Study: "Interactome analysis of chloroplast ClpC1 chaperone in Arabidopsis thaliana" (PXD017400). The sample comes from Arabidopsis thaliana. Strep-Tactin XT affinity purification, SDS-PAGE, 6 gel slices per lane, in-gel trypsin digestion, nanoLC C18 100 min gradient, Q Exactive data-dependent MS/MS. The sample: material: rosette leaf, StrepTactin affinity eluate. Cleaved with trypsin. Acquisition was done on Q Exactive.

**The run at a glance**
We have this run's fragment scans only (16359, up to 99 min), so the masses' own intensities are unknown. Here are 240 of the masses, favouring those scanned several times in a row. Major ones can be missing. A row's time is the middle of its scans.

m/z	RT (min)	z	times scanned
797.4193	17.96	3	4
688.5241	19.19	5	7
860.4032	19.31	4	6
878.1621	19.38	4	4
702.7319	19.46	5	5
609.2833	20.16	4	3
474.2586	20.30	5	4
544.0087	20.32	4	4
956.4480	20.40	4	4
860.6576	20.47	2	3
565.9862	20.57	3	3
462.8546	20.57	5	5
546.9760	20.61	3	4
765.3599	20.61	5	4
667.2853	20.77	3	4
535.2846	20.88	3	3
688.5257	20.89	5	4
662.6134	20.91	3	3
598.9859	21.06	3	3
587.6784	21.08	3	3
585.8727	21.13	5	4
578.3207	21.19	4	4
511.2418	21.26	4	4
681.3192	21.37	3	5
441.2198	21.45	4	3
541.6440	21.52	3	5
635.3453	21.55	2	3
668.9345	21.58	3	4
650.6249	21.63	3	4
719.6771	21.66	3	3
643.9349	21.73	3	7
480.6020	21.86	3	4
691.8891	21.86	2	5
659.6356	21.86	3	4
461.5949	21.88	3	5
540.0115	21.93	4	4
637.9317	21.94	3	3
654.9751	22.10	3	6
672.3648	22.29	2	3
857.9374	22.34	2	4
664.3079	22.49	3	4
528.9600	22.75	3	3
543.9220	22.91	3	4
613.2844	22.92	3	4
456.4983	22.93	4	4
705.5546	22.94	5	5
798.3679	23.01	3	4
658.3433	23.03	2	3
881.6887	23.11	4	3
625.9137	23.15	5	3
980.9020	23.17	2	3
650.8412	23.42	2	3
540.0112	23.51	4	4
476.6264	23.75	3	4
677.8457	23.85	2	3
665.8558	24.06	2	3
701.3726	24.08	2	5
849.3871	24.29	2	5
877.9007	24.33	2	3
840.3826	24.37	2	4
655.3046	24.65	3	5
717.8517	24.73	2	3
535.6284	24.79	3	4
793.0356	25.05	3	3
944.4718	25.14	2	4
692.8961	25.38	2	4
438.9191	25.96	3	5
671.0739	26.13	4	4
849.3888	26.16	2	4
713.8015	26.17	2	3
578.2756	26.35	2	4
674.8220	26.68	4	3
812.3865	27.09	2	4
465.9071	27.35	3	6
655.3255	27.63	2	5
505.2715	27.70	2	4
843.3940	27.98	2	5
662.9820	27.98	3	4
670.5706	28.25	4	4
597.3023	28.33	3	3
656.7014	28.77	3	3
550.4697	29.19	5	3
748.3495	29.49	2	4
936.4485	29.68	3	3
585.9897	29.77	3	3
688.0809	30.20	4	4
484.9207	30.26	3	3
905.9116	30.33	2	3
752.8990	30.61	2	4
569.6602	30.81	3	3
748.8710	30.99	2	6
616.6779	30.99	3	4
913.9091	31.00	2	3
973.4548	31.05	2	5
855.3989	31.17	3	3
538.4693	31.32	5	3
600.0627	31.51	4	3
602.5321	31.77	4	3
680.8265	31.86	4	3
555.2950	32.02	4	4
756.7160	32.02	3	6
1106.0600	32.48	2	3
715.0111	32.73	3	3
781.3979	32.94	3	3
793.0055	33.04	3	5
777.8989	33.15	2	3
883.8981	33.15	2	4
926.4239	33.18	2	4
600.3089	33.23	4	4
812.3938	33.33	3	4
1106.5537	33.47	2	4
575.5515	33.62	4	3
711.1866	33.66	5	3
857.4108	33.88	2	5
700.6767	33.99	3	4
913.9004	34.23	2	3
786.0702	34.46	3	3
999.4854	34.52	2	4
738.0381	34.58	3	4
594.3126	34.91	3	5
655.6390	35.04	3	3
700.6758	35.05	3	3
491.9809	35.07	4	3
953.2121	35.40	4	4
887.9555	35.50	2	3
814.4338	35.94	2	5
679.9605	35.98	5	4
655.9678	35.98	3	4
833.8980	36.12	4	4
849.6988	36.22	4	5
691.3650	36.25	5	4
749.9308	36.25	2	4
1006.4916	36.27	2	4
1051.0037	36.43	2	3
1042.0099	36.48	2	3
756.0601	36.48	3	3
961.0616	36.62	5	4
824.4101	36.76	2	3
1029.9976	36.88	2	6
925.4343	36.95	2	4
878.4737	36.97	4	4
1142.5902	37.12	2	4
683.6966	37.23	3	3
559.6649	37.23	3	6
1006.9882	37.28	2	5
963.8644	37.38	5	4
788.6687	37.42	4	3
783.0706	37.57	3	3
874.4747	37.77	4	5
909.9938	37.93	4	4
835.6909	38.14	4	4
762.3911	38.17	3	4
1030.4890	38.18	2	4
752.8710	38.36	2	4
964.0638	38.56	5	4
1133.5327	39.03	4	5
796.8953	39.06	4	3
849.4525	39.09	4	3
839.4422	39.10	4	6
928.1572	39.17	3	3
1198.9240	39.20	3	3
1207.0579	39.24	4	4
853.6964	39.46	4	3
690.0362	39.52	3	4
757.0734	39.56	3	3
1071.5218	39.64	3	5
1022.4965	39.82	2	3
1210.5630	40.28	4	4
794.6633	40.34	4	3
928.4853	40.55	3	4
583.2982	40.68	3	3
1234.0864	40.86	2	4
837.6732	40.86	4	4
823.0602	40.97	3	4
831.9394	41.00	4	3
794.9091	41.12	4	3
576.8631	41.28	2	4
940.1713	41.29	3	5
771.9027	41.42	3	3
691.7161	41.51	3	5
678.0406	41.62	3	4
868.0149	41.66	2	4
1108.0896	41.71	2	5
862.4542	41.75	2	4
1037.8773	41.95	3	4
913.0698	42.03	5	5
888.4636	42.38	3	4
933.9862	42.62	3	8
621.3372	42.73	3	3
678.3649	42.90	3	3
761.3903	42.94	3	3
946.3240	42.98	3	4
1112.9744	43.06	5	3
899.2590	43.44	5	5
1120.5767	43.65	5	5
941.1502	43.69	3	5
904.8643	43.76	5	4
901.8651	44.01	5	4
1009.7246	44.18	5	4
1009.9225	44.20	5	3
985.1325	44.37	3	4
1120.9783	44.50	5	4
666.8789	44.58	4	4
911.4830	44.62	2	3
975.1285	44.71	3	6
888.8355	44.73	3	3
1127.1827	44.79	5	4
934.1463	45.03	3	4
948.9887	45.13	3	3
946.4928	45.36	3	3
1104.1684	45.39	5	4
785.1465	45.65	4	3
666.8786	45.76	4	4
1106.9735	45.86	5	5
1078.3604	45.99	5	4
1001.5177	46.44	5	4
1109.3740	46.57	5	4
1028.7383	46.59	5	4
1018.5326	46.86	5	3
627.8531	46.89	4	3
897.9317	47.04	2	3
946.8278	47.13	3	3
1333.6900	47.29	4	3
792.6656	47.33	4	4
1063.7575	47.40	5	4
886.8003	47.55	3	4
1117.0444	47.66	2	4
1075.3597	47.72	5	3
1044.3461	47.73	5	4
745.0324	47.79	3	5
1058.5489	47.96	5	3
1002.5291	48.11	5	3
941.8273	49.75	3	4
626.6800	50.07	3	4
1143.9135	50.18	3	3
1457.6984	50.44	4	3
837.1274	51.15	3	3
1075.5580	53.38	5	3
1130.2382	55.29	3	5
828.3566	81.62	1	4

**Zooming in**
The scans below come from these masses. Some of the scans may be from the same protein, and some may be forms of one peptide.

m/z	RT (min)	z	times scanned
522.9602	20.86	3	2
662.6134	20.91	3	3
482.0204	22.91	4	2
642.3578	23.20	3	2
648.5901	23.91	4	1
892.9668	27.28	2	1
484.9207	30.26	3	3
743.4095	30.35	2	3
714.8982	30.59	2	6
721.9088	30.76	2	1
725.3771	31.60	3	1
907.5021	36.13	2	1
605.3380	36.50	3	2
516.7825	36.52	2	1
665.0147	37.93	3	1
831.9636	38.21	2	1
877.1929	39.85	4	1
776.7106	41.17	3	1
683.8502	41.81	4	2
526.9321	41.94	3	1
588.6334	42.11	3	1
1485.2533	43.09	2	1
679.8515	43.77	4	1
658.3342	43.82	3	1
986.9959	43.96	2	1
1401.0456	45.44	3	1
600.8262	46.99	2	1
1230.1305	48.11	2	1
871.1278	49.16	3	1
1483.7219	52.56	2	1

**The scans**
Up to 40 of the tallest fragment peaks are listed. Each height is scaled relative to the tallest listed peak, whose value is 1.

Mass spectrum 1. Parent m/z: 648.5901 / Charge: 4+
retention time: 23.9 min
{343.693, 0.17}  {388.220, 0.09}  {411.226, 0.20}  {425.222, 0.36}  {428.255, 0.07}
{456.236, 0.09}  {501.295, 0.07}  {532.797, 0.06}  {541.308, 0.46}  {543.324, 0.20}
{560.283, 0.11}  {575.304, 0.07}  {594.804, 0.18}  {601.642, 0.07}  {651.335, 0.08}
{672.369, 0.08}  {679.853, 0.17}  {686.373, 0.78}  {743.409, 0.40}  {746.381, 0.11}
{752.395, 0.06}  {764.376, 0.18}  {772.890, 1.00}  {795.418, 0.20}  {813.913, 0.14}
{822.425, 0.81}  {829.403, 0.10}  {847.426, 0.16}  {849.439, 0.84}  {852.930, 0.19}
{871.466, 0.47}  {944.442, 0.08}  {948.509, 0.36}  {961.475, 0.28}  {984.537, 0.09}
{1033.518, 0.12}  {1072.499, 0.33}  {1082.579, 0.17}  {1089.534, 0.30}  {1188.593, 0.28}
Peak assignments: y7 746.381 | y8 847.426 | y9 961.475 | y10 1089.534 | y11 1188.593 | y11++ 594.804 | y12++ 651.335 | y13++ 679.853 | y15++ 772.890 | y16++ 822.425 | b4 501.295 | b6 686.373 | b6++ 343.693 | b7 849.439 | b7++ 425.222 | b8 948.509 | y9-NH3 944.442 | y10-NH3 1072.499 | y15-NH3++ 764.376 | y16-NH3++ 813.913 | b14-NH3++ 743.409
Peptide matches: {"HHIIGQYVVGEGLVQNTGNKDQGK": 0.99}
Protein: NADH dehydrogenase [ubiquinone] 1 alpha subcomplex subunit 6 (At3g12260, Q9LHI0)

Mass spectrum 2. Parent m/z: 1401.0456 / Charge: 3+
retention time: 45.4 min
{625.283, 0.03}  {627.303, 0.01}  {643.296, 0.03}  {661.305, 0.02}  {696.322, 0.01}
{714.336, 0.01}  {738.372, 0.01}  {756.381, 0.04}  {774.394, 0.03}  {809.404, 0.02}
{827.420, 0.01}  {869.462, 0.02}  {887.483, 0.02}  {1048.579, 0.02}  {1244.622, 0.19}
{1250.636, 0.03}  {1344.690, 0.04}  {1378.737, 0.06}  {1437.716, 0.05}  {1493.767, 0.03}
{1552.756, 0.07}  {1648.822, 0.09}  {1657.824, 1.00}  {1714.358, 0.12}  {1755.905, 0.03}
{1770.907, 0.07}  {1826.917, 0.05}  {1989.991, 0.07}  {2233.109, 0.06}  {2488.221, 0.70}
Peak assignments: y9 1048.579 | y11 1250.636 | y12 1378.737 | y13 1493.767 | y15 1755.905 | y16 1826.917 | y17 1989.991 | y20 2233.109 | y23 2488.221 | y23++ 1244.622 | y25++ 1344.690 | y27++ 1437.716 | y29++ 1552.756 | y31++ 1657.824 | y32++ 1714.358 | y33++ 1770.907 | b6 661.305 | b7 774.394 | b8 887.483 | y13-H2O++ 738.372 | y31-H2O++ 1648.822 | b6-H2O 643.296 | b7-H2O 756.381 | b8-H2O 869.462 | int. PITEAD 627.303
Peptide matches: {"SLTETELLPITEADSIPSASGVYAVYDKSDELQFVGISR": 0.90}
Protein: Bifunctional monothiol glutaredoxin-S16, chloroplastic (GRXS16, Q8H7F6)

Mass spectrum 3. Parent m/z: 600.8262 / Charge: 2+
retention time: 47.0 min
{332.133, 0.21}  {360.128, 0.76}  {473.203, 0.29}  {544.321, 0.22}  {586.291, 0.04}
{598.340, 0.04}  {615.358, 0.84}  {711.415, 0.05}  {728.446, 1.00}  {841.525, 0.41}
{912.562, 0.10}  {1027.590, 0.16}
Peak assignments: y4 544.321 | y5 615.358 | y6 728.446 | y7 841.525 | y8 912.562 | y9 1027.590 | b3 360.128 | b4 473.203 | b5 586.291 | y6-NH3 711.415 | a3 332.133
Peptide matches: {"(ac)-MDALIAQLQR": 0.50, "(ac)-MDALIAQIQR": 0.50}
The I/L forms fit the peaks equally well.
Protein: Histidine-containing phosphotransfer protein 2 (AHP2, Q9ZNV8)

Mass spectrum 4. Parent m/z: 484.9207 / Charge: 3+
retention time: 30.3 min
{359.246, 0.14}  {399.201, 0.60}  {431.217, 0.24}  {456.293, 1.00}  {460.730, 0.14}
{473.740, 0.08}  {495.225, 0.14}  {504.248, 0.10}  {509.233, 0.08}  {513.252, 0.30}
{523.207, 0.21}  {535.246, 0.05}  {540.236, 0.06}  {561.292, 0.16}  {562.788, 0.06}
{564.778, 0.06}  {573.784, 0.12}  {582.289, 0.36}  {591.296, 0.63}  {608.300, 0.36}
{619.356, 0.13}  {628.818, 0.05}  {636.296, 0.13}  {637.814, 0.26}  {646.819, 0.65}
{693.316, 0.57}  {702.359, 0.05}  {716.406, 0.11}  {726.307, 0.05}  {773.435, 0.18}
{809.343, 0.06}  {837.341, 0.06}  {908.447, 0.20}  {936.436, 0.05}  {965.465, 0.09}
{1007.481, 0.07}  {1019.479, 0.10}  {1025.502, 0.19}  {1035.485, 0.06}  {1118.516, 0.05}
Peak assignments: y3 359.246 | y4 456.293 | y5 619.356 | y6 716.406 | b5 523.207 | b6 636.296 | a6 608.300
Peptide matches: {"VQGVDITPYPIAR + an aluminium ion in place of three protons (+23.958 Da) (site open)": 0.90}
Protein: MD-2-related lipid recognition domain-containing protein / ML domain-containing protein (At3g11780, F4J7G5)

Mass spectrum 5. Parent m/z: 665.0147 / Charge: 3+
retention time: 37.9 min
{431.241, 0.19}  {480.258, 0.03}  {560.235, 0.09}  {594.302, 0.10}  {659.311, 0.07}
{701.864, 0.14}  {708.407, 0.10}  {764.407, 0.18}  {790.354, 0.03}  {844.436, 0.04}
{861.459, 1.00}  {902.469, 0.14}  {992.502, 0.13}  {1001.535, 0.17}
Peak assignments: y4 480.258 | y5 594.302 | y7 764.407 | y8 861.459 | y9 992.502 | b8 902.469 | b9 1001.535 | y8-NH3 844.436 | int. PGFEE 560.235
Peptide matches: {"TKIPGFEEVMPGLNFGTR": 0.90}
Protein: F14M2.10 protein (F14M2.10, Q9LQ30)

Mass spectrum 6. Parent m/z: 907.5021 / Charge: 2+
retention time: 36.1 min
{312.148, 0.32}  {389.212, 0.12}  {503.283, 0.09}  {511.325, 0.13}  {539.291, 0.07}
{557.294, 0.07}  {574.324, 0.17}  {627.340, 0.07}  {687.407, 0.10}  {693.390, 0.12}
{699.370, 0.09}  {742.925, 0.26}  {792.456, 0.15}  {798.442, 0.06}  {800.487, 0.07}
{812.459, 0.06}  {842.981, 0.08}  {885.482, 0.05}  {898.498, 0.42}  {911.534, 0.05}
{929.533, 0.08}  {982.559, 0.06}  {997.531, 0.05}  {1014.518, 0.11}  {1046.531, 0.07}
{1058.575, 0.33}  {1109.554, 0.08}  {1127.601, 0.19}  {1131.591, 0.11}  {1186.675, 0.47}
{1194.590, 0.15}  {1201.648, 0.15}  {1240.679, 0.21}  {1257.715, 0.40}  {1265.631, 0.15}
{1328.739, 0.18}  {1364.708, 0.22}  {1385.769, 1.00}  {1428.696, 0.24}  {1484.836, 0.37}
Peak assignments: y4 503.283 | y5 574.324 | y6 687.407 | y7 800.487 | y8 929.533 | y9 1058.575 | y10 1186.675 | y11 1257.715 | y12 1328.739 | y13 1385.769 | y13++ 693.390 | y14 1484.836 | y14++ 742.925 | y15++ 792.456 | y16++ 842.981 | b6 557.294 | b9 885.482 | b10 1014.518 | b11 1127.601 | b12 1240.679 | y8-H2O 911.534 | b6-H2O 539.291 | precursor-H2O++ 898.498
Peptide matches: {"ETVVGAAKEEIIANLEK": 0.99}
Protein: Thioredoxin H3 (TRX3, Q42403)

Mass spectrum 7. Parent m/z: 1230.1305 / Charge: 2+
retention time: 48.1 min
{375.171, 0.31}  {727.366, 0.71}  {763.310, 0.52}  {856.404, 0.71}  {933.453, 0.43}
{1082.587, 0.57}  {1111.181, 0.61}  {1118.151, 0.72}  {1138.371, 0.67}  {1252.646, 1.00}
Peak assignments: y7 727.366 | y8 856.404 | y10 1082.587 | b3 375.171
Peptide matches: {"YPNTGTEALLM(ox)GILIEGTSFTSK": 0.60, "another sequence or form": 0.40}
Protein: ATP-dependent Clp protease ATP-binding subunit CLPT2, chloroplastic (CLPT2, Q8GW78), if the peptide is right

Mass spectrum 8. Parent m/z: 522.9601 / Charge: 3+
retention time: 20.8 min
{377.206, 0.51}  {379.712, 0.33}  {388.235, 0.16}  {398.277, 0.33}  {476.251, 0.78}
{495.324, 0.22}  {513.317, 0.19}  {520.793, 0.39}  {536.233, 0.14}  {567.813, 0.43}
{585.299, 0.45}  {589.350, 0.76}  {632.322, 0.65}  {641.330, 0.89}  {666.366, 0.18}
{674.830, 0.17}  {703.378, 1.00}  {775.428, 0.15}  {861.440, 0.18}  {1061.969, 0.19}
Peak assignments: y4 476.251 | y6 703.378 | y8 861.440 | y11++ 585.299 | b4 398.277 | b5 495.324
Peptide matches: {"KIGVPPNSANLTEAR": 0.90}
Protein: NADH dehydrogenase [ubiquinone] 1 alpha subcomplex subunit 6 (At3g12260, Q9LHI0)

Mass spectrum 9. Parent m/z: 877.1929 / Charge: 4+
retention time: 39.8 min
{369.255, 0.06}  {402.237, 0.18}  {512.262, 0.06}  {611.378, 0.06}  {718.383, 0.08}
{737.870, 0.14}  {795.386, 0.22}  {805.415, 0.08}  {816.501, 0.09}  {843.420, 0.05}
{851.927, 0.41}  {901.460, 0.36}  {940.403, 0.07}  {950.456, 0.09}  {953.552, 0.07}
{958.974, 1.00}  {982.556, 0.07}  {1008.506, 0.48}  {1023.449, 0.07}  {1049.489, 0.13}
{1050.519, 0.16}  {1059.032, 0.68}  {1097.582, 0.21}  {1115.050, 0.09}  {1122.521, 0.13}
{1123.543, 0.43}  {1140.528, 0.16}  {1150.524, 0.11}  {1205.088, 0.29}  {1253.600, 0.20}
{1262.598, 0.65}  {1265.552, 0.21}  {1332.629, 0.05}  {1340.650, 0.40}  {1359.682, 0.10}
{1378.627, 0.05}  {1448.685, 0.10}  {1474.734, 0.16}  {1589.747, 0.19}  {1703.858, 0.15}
Peak assignments: y7 816.501 | y8 953.552 | y11 1359.682 | y12 1474.734 | y12++ 737.870 | y13 1589.747 | y13++ 795.386 | y14++ 851.927 | y15++ 901.460 | y16++ 958.974 | y17++ 1008.506 | y18++ 1059.032 | y19++ 1123.543 | y20++ 1205.088 | y21++ 1262.598 | y23++ 1340.650 | y30++ 1703.858 | b4 369.255 | b6 611.378 | b10 982.556 | b11 1097.582 | y14-NH3++ 843.420 | y16-NH3++ 950.456 | y18-NH3++ 1050.519 | y19-NH3++ 1115.050 | y21-H2O++ 1253.600
Peptide matches: {"VVGILESQGVDYETVDVLDDEYNHGLRETLK": 0.99}
Protein: Bifunctional monothiol glutaredoxin-S16, chloroplastic (GRXS16, Q8H7F6)

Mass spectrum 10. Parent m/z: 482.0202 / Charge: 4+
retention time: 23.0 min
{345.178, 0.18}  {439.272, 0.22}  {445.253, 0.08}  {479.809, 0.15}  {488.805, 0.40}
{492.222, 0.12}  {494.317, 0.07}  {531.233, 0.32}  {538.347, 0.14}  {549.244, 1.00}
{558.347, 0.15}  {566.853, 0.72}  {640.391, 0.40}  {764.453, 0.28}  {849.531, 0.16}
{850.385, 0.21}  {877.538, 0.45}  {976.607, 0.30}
Peak assignments: y6 764.453 | y7 877.538 | y7++ 439.272 | y8 976.607 | y8++ 488.805 | y9++ 538.347 | y10++ 566.853 | y11++ 640.391 | b4 492.222 | b5 549.244 | b8 850.385 | b5-H2O 531.233
Peptide matches: {"HPQEGPFGVVINRPLHK": 0.99}
Protein: F14M2.10 protein (F14M2.10, Q9LQ30)

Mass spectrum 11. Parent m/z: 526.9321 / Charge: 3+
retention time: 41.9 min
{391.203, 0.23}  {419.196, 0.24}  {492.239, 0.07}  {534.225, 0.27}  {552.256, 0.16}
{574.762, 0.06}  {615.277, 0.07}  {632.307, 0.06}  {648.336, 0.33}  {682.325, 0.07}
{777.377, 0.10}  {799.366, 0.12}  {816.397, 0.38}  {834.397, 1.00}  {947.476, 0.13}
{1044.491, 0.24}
Peak assignments: y7 777.377 | y8 834.397 | y9 947.476 | b4 419.196 | b6 632.307 | y10-NH3 1044.491 | b6-NH3 615.277
Peptide matches: {"AEAFVNLGEPNIPIA, carrying an aluminium ion in place of three protons (+23.958 Da) at an undetermined site": 0.40, "another sequence or form": 0.60}
Protein: Superoxide dismutase [Fe] 3, chloroplastic (FSD3, Q9FMX0), if the peptide is right

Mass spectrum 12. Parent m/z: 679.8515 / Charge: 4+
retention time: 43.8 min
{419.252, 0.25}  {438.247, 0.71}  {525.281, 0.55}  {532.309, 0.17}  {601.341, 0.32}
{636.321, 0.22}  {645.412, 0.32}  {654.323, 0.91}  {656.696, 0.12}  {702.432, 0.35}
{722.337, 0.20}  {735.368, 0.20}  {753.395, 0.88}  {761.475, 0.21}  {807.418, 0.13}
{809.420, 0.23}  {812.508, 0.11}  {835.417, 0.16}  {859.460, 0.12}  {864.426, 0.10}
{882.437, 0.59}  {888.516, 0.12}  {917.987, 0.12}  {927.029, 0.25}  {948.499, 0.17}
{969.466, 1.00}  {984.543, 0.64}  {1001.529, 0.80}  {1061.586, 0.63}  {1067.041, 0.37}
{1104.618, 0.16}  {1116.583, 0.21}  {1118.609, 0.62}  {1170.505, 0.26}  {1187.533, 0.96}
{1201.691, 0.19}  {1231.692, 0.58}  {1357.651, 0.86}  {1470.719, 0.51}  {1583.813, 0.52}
Peak assignments: y4 438.247 | y5 525.281 | y6 654.323 | y7 753.395 | y8 882.437 | y9 969.466 | y10 1187.533 | y12 1357.651 | y13 1470.719 | y14 1583.813 | y18++ 1001.529 | y19++ 1067.041 | y20++ 1116.583 | b18++ 917.987 | y6-H2O 636.321 | y8-H2O 864.426 | y10-NH3 1170.505 | int. PAHILL 645.412
Peptide matches: {"AGGIGEVMPAHILLGIW(diox)SEVESPGHK": 0.90}
Protein: ATP-dependent Clp protease ATP-binding subunit CLPT2, chloroplastic (CLPT2, Q8GW78)

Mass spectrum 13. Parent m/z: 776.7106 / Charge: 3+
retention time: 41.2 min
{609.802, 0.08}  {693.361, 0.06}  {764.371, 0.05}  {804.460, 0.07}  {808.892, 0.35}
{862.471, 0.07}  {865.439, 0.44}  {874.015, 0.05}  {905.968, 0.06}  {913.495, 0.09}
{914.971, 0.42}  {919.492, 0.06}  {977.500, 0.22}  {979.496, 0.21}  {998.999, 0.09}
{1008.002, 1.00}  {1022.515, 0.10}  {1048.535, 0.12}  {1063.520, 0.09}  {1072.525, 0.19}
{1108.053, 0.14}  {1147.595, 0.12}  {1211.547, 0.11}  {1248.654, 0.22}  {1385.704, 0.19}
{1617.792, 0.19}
Peak assignments: y6 804.460 | y7 919.492 | y8 1048.535 | y9 1147.595 | y10 1248.654 | y11 1385.704 | y11++ 693.361 | y13++ 808.892 | y14++ 865.439 | y15++ 914.971 | y16++ 979.496 | y17++ 1008.002 | y18++ 1072.525 | y19++ 1108.053 | y12-H2O++ 764.371 | y15-H2O++ 905.968 | y17-H2O++ 998.999 | y18-H2O++ 1063.520
Peptide matches: {"(ac)-AAEGEVIAC(cam)HTVEDWTEKLK": 0.99}
Protein: Thioredoxin H3 (TRX3, Q42403)

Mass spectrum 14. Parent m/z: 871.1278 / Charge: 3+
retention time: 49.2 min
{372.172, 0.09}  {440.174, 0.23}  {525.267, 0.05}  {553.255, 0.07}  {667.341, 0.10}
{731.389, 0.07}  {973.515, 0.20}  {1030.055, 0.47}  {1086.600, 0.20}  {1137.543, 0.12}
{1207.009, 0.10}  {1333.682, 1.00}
Peak assignments: y9 1137.543 | y11 1333.682 | y11++ 667.341 | y12++ 731.389 | y16++ 973.515 | y17++ 1030.055 | y18++ 1086.600 | b4 440.174 | b5 553.255 | a5 525.267
Peptide matches: {"(pyro)-QAQEIIEELLKPVDESQDFIKR": 0.90}
Protein: KH domain-containing protein At2g38610 (At2g38610, Q9ZVI3)

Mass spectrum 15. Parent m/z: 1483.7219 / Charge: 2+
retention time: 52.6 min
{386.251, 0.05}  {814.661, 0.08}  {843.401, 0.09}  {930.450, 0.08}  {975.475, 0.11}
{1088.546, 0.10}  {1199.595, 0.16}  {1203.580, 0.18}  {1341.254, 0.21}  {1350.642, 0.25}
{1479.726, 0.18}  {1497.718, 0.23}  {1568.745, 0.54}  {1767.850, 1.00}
Peak assignments: y8 975.475 | y9 1088.546 | y10 1203.580 | y11 1350.642 | y12 1497.718 | y13 1568.745 | y15 1767.850 | b8 843.401 | b11 1199.595 | y12-H2O 1479.726
Peptide matches: {"GVELSELDEQVAQAFFDLENTNQELK": 0.90}
Protein: Small ribosomal subunit protein eS7z (RPS7A, Q9C514)

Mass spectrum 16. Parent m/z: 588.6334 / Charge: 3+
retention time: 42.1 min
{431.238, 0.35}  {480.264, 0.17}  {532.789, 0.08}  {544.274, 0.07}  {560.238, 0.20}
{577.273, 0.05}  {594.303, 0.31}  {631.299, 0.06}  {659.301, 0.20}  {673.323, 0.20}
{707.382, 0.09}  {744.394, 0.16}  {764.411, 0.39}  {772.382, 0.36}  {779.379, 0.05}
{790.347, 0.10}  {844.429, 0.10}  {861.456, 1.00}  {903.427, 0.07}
Relative to scan 5, the neutral mass is about 229.14 Da lighter. Shared peaks include that scan's y4, y5, y7 and y8. Shifted by that mass: that scan's b8 to 673.323 (b6 here), b9 to 772.382 (b7 here).
Peak assignments: y4 480.264 | y5 594.303 | y6 707.382 | y7 764.411 | y8 861.456 | y8++ 431.238 | b5 544.274 | b6 673.323 | b7 772.382 | b8 903.427 | y5-NH3 577.273 | y8-NH3 844.429 | a7 744.394 | int. PGFEE 560.238 | int. PGFEEV 659.301
Peptide matches: {"IPGFEEVMPGLNFGTR": 0.99}
Protein: F14M2.10 protein (F14M2.10, Q9LQ30)

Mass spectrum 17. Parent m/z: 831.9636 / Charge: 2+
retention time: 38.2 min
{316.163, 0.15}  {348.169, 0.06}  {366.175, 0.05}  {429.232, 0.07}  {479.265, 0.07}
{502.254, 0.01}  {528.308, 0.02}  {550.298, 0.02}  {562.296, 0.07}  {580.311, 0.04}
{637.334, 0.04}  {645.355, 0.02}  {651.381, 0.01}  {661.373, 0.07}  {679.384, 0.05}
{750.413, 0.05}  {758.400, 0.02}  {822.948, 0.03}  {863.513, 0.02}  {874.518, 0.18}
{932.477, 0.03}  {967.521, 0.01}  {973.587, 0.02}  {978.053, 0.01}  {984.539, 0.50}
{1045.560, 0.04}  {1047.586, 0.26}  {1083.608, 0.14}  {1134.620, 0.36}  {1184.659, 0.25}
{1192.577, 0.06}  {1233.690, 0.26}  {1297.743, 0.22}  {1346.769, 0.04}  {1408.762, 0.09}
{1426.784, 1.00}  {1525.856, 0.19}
Peak assignments: y5 645.355 | y8 984.539 | y9 1083.608 | y10 1184.659 | y11 1297.743 | y12 1426.784 | y13 1525.856 | b3 366.175 | b4 479.265 | b5 580.311 | b6 679.384 | y8-NH3 967.521 | y12-H2O 1408.762 | b3-H2O 348.169 | b5-H2O 562.296 | b6-H2O 661.373 | a6 651.381 | precursor-H2O++ 822.948
Peptide matches: {"HVELTVPLEELIDR": 0.99}
Protein: Bifunctional monothiol glutaredoxin-S16, chloroplastic (GRXS16, Q8H7F6)

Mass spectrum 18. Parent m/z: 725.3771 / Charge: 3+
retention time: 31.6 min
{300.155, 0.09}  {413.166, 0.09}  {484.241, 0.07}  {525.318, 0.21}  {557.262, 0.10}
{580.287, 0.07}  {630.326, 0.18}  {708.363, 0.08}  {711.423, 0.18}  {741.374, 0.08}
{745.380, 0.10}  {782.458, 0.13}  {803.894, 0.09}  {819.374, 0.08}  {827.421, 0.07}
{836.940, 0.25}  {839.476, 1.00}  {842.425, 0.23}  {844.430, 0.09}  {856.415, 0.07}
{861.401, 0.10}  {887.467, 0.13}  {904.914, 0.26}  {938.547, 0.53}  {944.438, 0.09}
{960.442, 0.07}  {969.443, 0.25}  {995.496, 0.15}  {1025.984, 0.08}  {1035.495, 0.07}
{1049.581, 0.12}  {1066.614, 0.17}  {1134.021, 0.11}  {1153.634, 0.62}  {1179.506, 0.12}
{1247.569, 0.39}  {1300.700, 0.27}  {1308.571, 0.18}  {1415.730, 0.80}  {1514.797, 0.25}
Peak assignments: y4 525.318 | y6 711.423 | y7 782.458 | y8 839.476 | y9 938.547 | y10 1066.614 | y11 1153.634 | y12 1300.700 | y13 1415.730 | y13++ 708.363 | y14 1514.797 | y16++ 836.940 | y17++ 887.467 | y19++ 995.496 | b3 300.155 | y10-NH3 1049.581 | b5-H2O 484.241 | b8-H2O 741.374 | b9-H2O 856.415
Peptide matches: {"ALDTTGTVDFSQVGASVHQLK": 0.99}
Protein: Histidine-containing phosphotransfer protein 2 (AHP2, Q9ZNV8)

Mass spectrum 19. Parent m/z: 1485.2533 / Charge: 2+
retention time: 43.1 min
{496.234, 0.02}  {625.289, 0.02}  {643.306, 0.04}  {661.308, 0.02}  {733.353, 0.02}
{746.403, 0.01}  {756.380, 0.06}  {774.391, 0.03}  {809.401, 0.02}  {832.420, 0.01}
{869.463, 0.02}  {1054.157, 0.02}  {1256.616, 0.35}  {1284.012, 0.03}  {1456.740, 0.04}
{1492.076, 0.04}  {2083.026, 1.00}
Compared with scan 2, this peptide measures about 1231.62 Da lighter. Recurring here: that scan's b6 and b7. Moved by the same mass: scan 2's y23 to 1256.616 (y12 here).
Peak assignments: y12 1256.616 | y14 1456.740 | y20 2083.026 | b6 661.308 | b7 774.391 | b7-H2O 756.380 | b8-H2O 869.463
Peptide matches: {"SLTETELLPITEADSIPSASGVYAVYDK": 0.60, "another sequence or form": 0.40}
Protein: Bifunctional monothiol glutaredoxin-S16, chloroplastic (GRXS16, Q8H7F6), if the peptide is right

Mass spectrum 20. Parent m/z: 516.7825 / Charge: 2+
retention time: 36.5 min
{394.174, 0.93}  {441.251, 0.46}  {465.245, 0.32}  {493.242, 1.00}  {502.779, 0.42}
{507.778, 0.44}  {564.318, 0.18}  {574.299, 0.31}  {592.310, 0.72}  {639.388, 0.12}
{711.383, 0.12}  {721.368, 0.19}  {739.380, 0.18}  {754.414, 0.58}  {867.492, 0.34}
Peak assignments: y3 441.251 | y5 639.388 | y6 754.414 | y7 867.492 | b3 394.174 | b4 493.242 | b5 592.310 | b6 739.380 | b5-H2O 574.299 | b6-H2O 721.368 | a4 465.245 | a5 564.318 | a6 711.383 | precursor-H2O++ 507.778
Peptide matches: {"(fo)-HLDVVFFK": 0.90}
Protein: Thioredoxin H3 (TRX3, Q42403)

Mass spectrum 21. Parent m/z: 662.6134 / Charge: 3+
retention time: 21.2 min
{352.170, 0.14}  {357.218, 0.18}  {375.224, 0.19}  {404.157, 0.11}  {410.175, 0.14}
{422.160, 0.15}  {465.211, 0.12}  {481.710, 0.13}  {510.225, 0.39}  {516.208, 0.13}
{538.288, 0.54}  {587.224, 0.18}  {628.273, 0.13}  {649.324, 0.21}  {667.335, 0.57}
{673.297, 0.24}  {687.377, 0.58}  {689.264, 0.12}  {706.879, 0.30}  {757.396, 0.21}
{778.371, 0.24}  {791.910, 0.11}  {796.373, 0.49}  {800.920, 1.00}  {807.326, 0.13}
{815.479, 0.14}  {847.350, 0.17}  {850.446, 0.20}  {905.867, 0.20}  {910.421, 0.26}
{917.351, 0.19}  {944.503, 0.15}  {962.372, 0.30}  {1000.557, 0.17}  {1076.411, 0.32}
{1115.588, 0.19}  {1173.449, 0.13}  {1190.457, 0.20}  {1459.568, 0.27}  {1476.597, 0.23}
Peak assignments: y3 375.224 | y4 538.288 | y5 667.335 | y6 796.373 | y7 910.421 | b7 847.350 | b8 962.372 | b9 1076.411 | b10 1190.457 | y3-H2O 357.218 | y5-H2O 649.324 | y6-H2O 778.371 | b10-NH3++ 587.224 | int. EEY 422.160
Peptide matches: {"ATDVHYC(cam)DNNEEYEVK": 0.90}
Protein: MD-2-related lipid recognition domain-containing protein / ML domain-containing protein (At3g11780, F4J7G5)

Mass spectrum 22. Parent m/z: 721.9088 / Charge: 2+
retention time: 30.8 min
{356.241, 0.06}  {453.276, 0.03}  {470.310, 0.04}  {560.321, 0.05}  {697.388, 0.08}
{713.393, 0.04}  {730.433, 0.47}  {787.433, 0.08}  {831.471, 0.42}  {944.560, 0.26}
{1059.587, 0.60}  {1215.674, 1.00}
Peak assignments: y4 470.310 | y6 730.433 | y7 831.471 | y8 944.560 | y9 1059.587 | y11 1215.674 | b7 713.393
Peptide matches: {"VQGVDITPYPIAR(me)": 0.85, "another sequence or form": 0.15}
Protein: MD-2-related lipid recognition domain-containing protein / ML domain-containing protein (At3g11780, F4J7G5)

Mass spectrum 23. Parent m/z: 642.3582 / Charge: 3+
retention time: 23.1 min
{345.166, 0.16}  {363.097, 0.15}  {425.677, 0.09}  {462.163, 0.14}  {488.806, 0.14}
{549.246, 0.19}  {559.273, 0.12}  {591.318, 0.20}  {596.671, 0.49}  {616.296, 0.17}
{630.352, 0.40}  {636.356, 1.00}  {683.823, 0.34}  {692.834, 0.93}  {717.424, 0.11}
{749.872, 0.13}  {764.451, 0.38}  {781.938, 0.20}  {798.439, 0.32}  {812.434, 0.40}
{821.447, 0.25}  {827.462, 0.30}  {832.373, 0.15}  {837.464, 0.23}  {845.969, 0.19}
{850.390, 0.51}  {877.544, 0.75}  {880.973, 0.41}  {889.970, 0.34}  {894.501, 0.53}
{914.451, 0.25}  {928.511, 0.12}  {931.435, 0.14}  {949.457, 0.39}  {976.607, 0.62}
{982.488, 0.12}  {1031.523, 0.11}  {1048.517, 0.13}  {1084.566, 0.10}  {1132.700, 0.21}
The same neutral mass as scan 10, in a different charge state and at about the same time. The peaks in common include that scan's b5, b8, y6, y7, y8 and y8++.
Peak assignments: y6 764.451 | y7 877.544 | y8 976.607 | y8++ 488.806 | y10 1132.700 | y13++ 717.424 | y14++ 781.938 | y15++ 845.969 | y16++ 894.501 | y16+++ 596.671 | b5 549.246 | b8 850.390 | b9 949.457 | b10 1048.517 | b15++ 821.447 | b16++ 889.970 | y15-NH3++ 837.464 | b3-H2O 345.166 | b8-H2O 832.373 | b9-H2O 931.435 | b15-H2O++ 812.434 | b16-H2O++ 880.973 | precursor-H2O+++ 636.356
Peptide matches: {"HPQEGPFGVVINRPLHK": 0.99}
Protein: F14M2.10 protein (F14M2.10, Q9LQ30)

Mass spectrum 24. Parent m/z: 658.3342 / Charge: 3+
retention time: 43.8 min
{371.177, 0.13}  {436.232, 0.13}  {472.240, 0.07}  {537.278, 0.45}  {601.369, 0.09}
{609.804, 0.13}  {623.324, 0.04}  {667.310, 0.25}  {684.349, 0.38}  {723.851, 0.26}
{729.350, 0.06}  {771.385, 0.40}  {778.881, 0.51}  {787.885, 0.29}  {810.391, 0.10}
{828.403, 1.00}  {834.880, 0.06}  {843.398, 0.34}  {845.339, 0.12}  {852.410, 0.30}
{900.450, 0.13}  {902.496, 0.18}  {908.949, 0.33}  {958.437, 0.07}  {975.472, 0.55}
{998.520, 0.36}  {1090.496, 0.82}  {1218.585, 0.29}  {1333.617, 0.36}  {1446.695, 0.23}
Peak assignments: y3 436.232 | y4 537.278 | y5 684.349 | y6 771.385 | y7 828.403 | y8 975.472 | y9 1090.496 | y10 1218.585 | y10++ 609.804 | y11 1333.617 | y11++ 667.310 | y12 1446.695 | y12++ 723.851 | y13++ 787.885 | y14++ 852.410 | y15++ 908.949 | b9 998.520 | y7-H2O 810.391 | y8-NH3 958.437 | y13-H2O++ 778.881 | y14-H2O++ 843.398 | int. IDKD 472.240
Peptide matches: {"GVLEQIDKDFGSFTNFR": 0.99}
Protein: Superoxide dismutase [Fe] 3, chloroplastic (FSD3, Q9FMX0)

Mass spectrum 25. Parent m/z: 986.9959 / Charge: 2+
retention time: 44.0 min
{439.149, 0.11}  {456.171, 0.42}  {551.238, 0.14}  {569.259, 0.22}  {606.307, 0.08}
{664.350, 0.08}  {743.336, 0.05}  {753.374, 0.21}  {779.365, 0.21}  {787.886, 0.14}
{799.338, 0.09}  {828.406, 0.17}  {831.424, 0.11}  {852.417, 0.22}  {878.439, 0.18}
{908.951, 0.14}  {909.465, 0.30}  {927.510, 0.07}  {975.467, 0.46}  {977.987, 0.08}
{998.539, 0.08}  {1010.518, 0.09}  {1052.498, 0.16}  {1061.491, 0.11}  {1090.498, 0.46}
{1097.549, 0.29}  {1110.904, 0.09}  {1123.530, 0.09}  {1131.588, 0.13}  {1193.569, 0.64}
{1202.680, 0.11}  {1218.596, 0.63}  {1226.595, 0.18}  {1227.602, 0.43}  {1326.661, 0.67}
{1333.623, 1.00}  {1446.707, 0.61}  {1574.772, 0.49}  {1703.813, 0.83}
Same neutral mass as scan 24, at another charge and at about the same time. The peaks in common include that scan's y8, y9, y10, y11, y12, y13++, y14++ and y15++.
Peak assignments: y7 828.406 | y8 975.467 | y9 1090.498 | y10 1218.596 | y11 1333.623 | y12 1446.707 | y13 1574.772 | y13++ 787.886 | y14 1703.813 | y14++ 852.417 | y15++ 908.951 | y6-H2O 753.374 | y13-NH3++ 779.365 | precursor-H2O++ 977.987
Peptide matches: {"GVLEQIDKDFGSFTNFR": 0.99}
Protein: Superoxide dismutase [Fe] 3, chloroplastic (FSD3, Q9FMX0)

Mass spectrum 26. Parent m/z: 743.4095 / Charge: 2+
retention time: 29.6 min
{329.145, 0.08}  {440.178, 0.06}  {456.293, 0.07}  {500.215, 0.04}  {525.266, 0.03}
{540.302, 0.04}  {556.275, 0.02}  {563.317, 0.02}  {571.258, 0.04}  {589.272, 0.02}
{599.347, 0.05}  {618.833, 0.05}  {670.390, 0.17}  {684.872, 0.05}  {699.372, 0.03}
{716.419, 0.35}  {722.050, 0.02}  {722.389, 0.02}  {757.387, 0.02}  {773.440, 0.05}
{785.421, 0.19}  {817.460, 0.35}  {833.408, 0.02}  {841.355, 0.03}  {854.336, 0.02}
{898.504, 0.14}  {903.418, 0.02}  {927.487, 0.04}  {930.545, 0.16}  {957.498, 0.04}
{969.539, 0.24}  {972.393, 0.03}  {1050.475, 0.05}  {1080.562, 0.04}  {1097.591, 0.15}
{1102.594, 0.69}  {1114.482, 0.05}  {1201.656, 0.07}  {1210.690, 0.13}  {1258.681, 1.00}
Against scan 4, this peptide measures about 33.06 Da heavier. Recurring here: scan 4's y4 and y6. Moved by the same mass: that scan's b5 to 556.275.
Peak assignments: y4 456.293 | y6 716.419 | y7 817.460 | y8 930.545 | y9 1102.594 | y10 1201.656 | y11 1258.681 | b5 556.275 | y12-H2O++ 684.872 | int. GVD(cam) 329.145
Peptide matches: {"VQGVD(cam)ITPYPIAR": 0.90}
Protein: MD-2-related lipid recognition domain-containing protein / ML domain-containing protein (At3g11780, F4J7G5)

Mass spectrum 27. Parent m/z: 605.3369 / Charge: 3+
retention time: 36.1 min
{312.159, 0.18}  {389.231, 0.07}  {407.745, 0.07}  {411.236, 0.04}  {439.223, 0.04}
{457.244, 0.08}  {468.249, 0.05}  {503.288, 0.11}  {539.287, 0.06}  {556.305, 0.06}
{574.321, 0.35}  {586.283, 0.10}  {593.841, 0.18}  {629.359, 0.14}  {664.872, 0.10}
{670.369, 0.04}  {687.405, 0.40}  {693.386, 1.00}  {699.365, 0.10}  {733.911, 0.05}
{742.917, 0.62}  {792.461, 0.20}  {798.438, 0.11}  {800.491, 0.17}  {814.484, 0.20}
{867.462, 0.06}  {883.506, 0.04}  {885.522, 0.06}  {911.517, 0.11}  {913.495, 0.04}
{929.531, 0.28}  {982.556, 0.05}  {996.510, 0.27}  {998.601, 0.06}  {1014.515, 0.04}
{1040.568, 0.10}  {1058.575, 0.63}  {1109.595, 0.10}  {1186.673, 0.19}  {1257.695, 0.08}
The same neutral mass as scan 6, at another charge and at about the same time. Recurring here: scan 6's y7, y8, y9, y10, y11, y13++, y14++ and y15++.
Peak assignments: y4 503.288 | y5 574.321 | y6 687.405 | y7 800.491 | y8 929.531 | y9 1058.575 | y10 1186.673 | y10++ 593.841 | y11 1257.695 | y11++ 629.359 | y12++ 664.872 | y13++ 693.386 | y14++ 742.917 | y15++ 792.461 | b10 1014.515 | y5-H2O 556.305 | y8-H2O 911.517 | y9-H2O 1040.568 | y14-H2O++ 733.911 | b3-H2O 312.159 | b5-H2O 468.249 | b6-H2O 539.287 | b9-H2O 867.462 | b10-H2O 996.510 | b11-H2O 1109.595
Peptide matches: {"ETVVGAAKEEIIANLEK": 0.99}
Protein: Thioredoxin H3 (TRX3, Q42403)

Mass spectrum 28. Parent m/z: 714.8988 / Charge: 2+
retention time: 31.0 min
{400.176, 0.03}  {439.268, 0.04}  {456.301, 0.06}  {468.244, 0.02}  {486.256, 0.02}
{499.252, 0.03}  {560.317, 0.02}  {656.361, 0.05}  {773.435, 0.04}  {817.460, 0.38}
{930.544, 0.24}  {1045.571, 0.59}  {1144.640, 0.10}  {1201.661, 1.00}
Against scan 26, this peptide measures about 57.02 Da lighter. Shared peaks include that scan's y7 and y8. Shifted by that mass: that scan's b5 to 499.252, y9 to 1045.571, y10 to 1144.640, y11 to 1201.661.
Peak assignments: y7 817.460 | y8 930.544 | y9 1045.571 | y10 1144.640 | y11 1201.661 | b5 499.252 | y4-NH3 439.268 | y12-H2O++ 656.361
Peptide matches: {"VQGVDITPYPIAR": 0.99}
Protein: MD-2-related lipid recognition domain-containing protein / ML domain-containing protein (At3g11780, F4J7G5)

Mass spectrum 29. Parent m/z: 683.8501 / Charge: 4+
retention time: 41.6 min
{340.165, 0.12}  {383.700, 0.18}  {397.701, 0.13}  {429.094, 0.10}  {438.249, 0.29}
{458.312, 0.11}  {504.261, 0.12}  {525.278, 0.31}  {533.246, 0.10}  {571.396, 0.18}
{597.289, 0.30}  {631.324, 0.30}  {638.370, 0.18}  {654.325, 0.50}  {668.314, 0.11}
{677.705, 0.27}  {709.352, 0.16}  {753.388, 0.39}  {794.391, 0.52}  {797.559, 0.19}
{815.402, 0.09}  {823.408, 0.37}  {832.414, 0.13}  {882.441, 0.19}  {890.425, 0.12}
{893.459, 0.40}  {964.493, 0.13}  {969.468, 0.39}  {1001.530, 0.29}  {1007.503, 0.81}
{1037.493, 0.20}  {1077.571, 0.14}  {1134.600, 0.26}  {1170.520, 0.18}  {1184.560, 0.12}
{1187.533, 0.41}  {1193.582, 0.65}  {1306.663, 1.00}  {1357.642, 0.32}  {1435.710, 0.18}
Peak assignments: y4 438.249 | y5 525.278 | y6 654.325 | y7 753.388 | y8 882.441 | y9 969.468 | y10 1187.533 | y12 1357.642 | y18++ 1001.530 | y10-NH3 1170.520
Peptide matches: {"AGGIGEVM(ox)PAHILLGIW(diox)SEVESPGHK": 0.40, "another sequence or form": 0.60}
Protein: ATP-dependent Clp protease ATP-binding subunit CLPT2, chloroplastic (CLPT2, Q8GW78), if the peptide is right

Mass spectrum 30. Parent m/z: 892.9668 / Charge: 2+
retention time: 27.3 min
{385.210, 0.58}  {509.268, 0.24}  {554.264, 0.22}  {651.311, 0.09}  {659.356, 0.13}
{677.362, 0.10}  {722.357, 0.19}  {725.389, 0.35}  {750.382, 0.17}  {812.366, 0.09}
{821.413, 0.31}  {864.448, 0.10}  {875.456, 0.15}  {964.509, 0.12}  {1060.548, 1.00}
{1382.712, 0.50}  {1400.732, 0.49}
Peak assignments: y4 385.210 | y8 725.389 | y11 964.509 | b7 554.264 | b8 651.311 | b9 750.382 | b10 821.413 | b13 1060.548 | b17 1400.732 | y10-H2O 875.456 | b17-H2O 1382.712
Peptide matches: {"GPGGDVAPVAAPAPAATPAPT": 0.90}
Protein: Large ribosomal subunit protein eL19x (RPL19A, Q9SRX2)

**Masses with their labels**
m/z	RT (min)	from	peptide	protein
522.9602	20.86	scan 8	KIGVPPNSANLTEAR	At3g12260
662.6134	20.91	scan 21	ATDVHYC(cam)DNNEEYEVK	MD-2-related lipid recognition domain-containing protein / ML domain-containing protein (F4J7G5)
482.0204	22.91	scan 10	HPQEGPFGVVINRPLHK	F14M2.10
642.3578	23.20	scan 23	HPQEGPFGVVINRPLHK	F14M2.10
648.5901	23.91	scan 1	HHIIGQYVVGEGLVQNTGNKDQGK	At3g12260
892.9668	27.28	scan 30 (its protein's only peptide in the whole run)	GPGGDVAPVAAPAPAATPAPT	RPL19A (rests on one peptide)
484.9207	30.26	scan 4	VQGVDITPYPIAR with an aluminium ion in place of three protons (+23.958 Da) (unlocalised)	MD-2-related lipid recognition domain-containing protein / ML domain-containing protein (F4J7G5)
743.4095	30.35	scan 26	VQGVD(cam)ITPYPIAR	MD-2-related lipid recognition domain-containing protein / ML domain-containing protein (F4J7G5)
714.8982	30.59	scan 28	VQGVDITPYPIAR	MD-2-related lipid recognition domain-containing protein / ML domain-containing protein (F4J7G5)
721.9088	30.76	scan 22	VQGVDITPYPIAR(me)	MD-2-related lipid recognition domain-containing protein / ML domain-containing protein (F4J7G5)
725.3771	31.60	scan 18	ALDTTGTVDFSQVGASVHQLK	AHP2
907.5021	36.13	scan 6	ETVVGAAKEEIIANLEK	TRX3
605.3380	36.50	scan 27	ETVVGAAKEEIIANLEK	TRX3
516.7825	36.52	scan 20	(fo)-HLDVVFFK	TRX3
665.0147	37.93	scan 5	TKIPGFEEVMPGLNFGTR	F14M2.10
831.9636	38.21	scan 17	HVELTVPLEELIDR	GRXS16
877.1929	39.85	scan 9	VVGILESQGVDYETVDVLDDEYNHGLRETLK	GRXS16
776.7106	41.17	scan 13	(ac)-AAEGEVIAC(cam)HTVEDWTEKLK	TRX3
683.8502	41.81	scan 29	AGGIGEVM(ox)PAHILLGIW(diox)SEVESPGHK (only a guess)	CLPT2, if the peptide is right
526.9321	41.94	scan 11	AEAFVNLGEPNIPIA + an aluminium ion in place of three protons (+23.958 Da) (site open) (only a guess)	FSD3, if the peptide is right
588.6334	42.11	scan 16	IPGFEEVMPGLNFGTR	F14M2.10
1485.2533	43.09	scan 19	SLTETELLPITEADSIPSASGVYAVYDK (uncertain)	GRXS16, if the peptide is right
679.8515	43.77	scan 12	AGGIGEVMPAHILLGIW(diox)SEVESPGHK	CLPT2
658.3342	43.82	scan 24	GVLEQIDKDFGSFTNFR	FSD3
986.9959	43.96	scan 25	GVLEQIDKDFGSFTNFR	FSD3
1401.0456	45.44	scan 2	SLTETELLPITEADSIPSASGVYAVYDKSDELQFVGISR	GRXS16
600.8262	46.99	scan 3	(ac)-MDALIAQLQR (I or L uncertain)	AHP2
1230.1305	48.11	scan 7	YPNTGTEALLM(ox)GILIEGTSFTSK (uncertain)	CLPT2, if the peptide is right
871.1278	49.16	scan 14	(pyro)-QAQEIIEELLKPVDESQDFIKR	At2g38610
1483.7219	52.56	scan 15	GVELSELDEQVAQAFFDLENTNQELK	RPS7A

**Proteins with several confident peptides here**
- Scans 1 and 8: 2 peptides of NADH dehydrogenase [ubiquinone] 1 alpha subcomplex subunit 6 (At3g12260, Q9LHI0). These scans cover residues 9-23 and 97-120 of its 133 residues.
- Scans 2, 9 and 17: 3 peptides of Bifunctional monothiol glutaredoxin-S16, chloroplastic (GRXS16, Q8H7F6). These scans cover residues 68-106, 186-199 and 225-255 of its 293 residues. Scan 19 may belong here too.
- Scans 3 and 18: 2 peptides of Histidine-containing phosphotransfer protein 2 (AHP2, Q9ZNV8). These scans cover residues 1-10 and 65-85 of its 156 residues.
- Scans 4, 21, 22, 26 and 28: 2 peptides of MD-2-related lipid recognition domain-containing protein / ML domain-containing protein (At3g11780, F4J7G5). These scans cover residues 24-52 of its 171 residues.
- Scans 5, 10, 16 and 23: 3 peptides of F14M2.10 protein (F14M2.10, Q9LQ30). These scans cover residues 184-200 and 240-257 of its 341 residues.
- Scans 6, 13, 20 and 27: 3 peptides of Thioredoxin H3 (TRX3, Q42403). These scans cover residues 2-21, 56-63 and 94-110 of its 118 residues.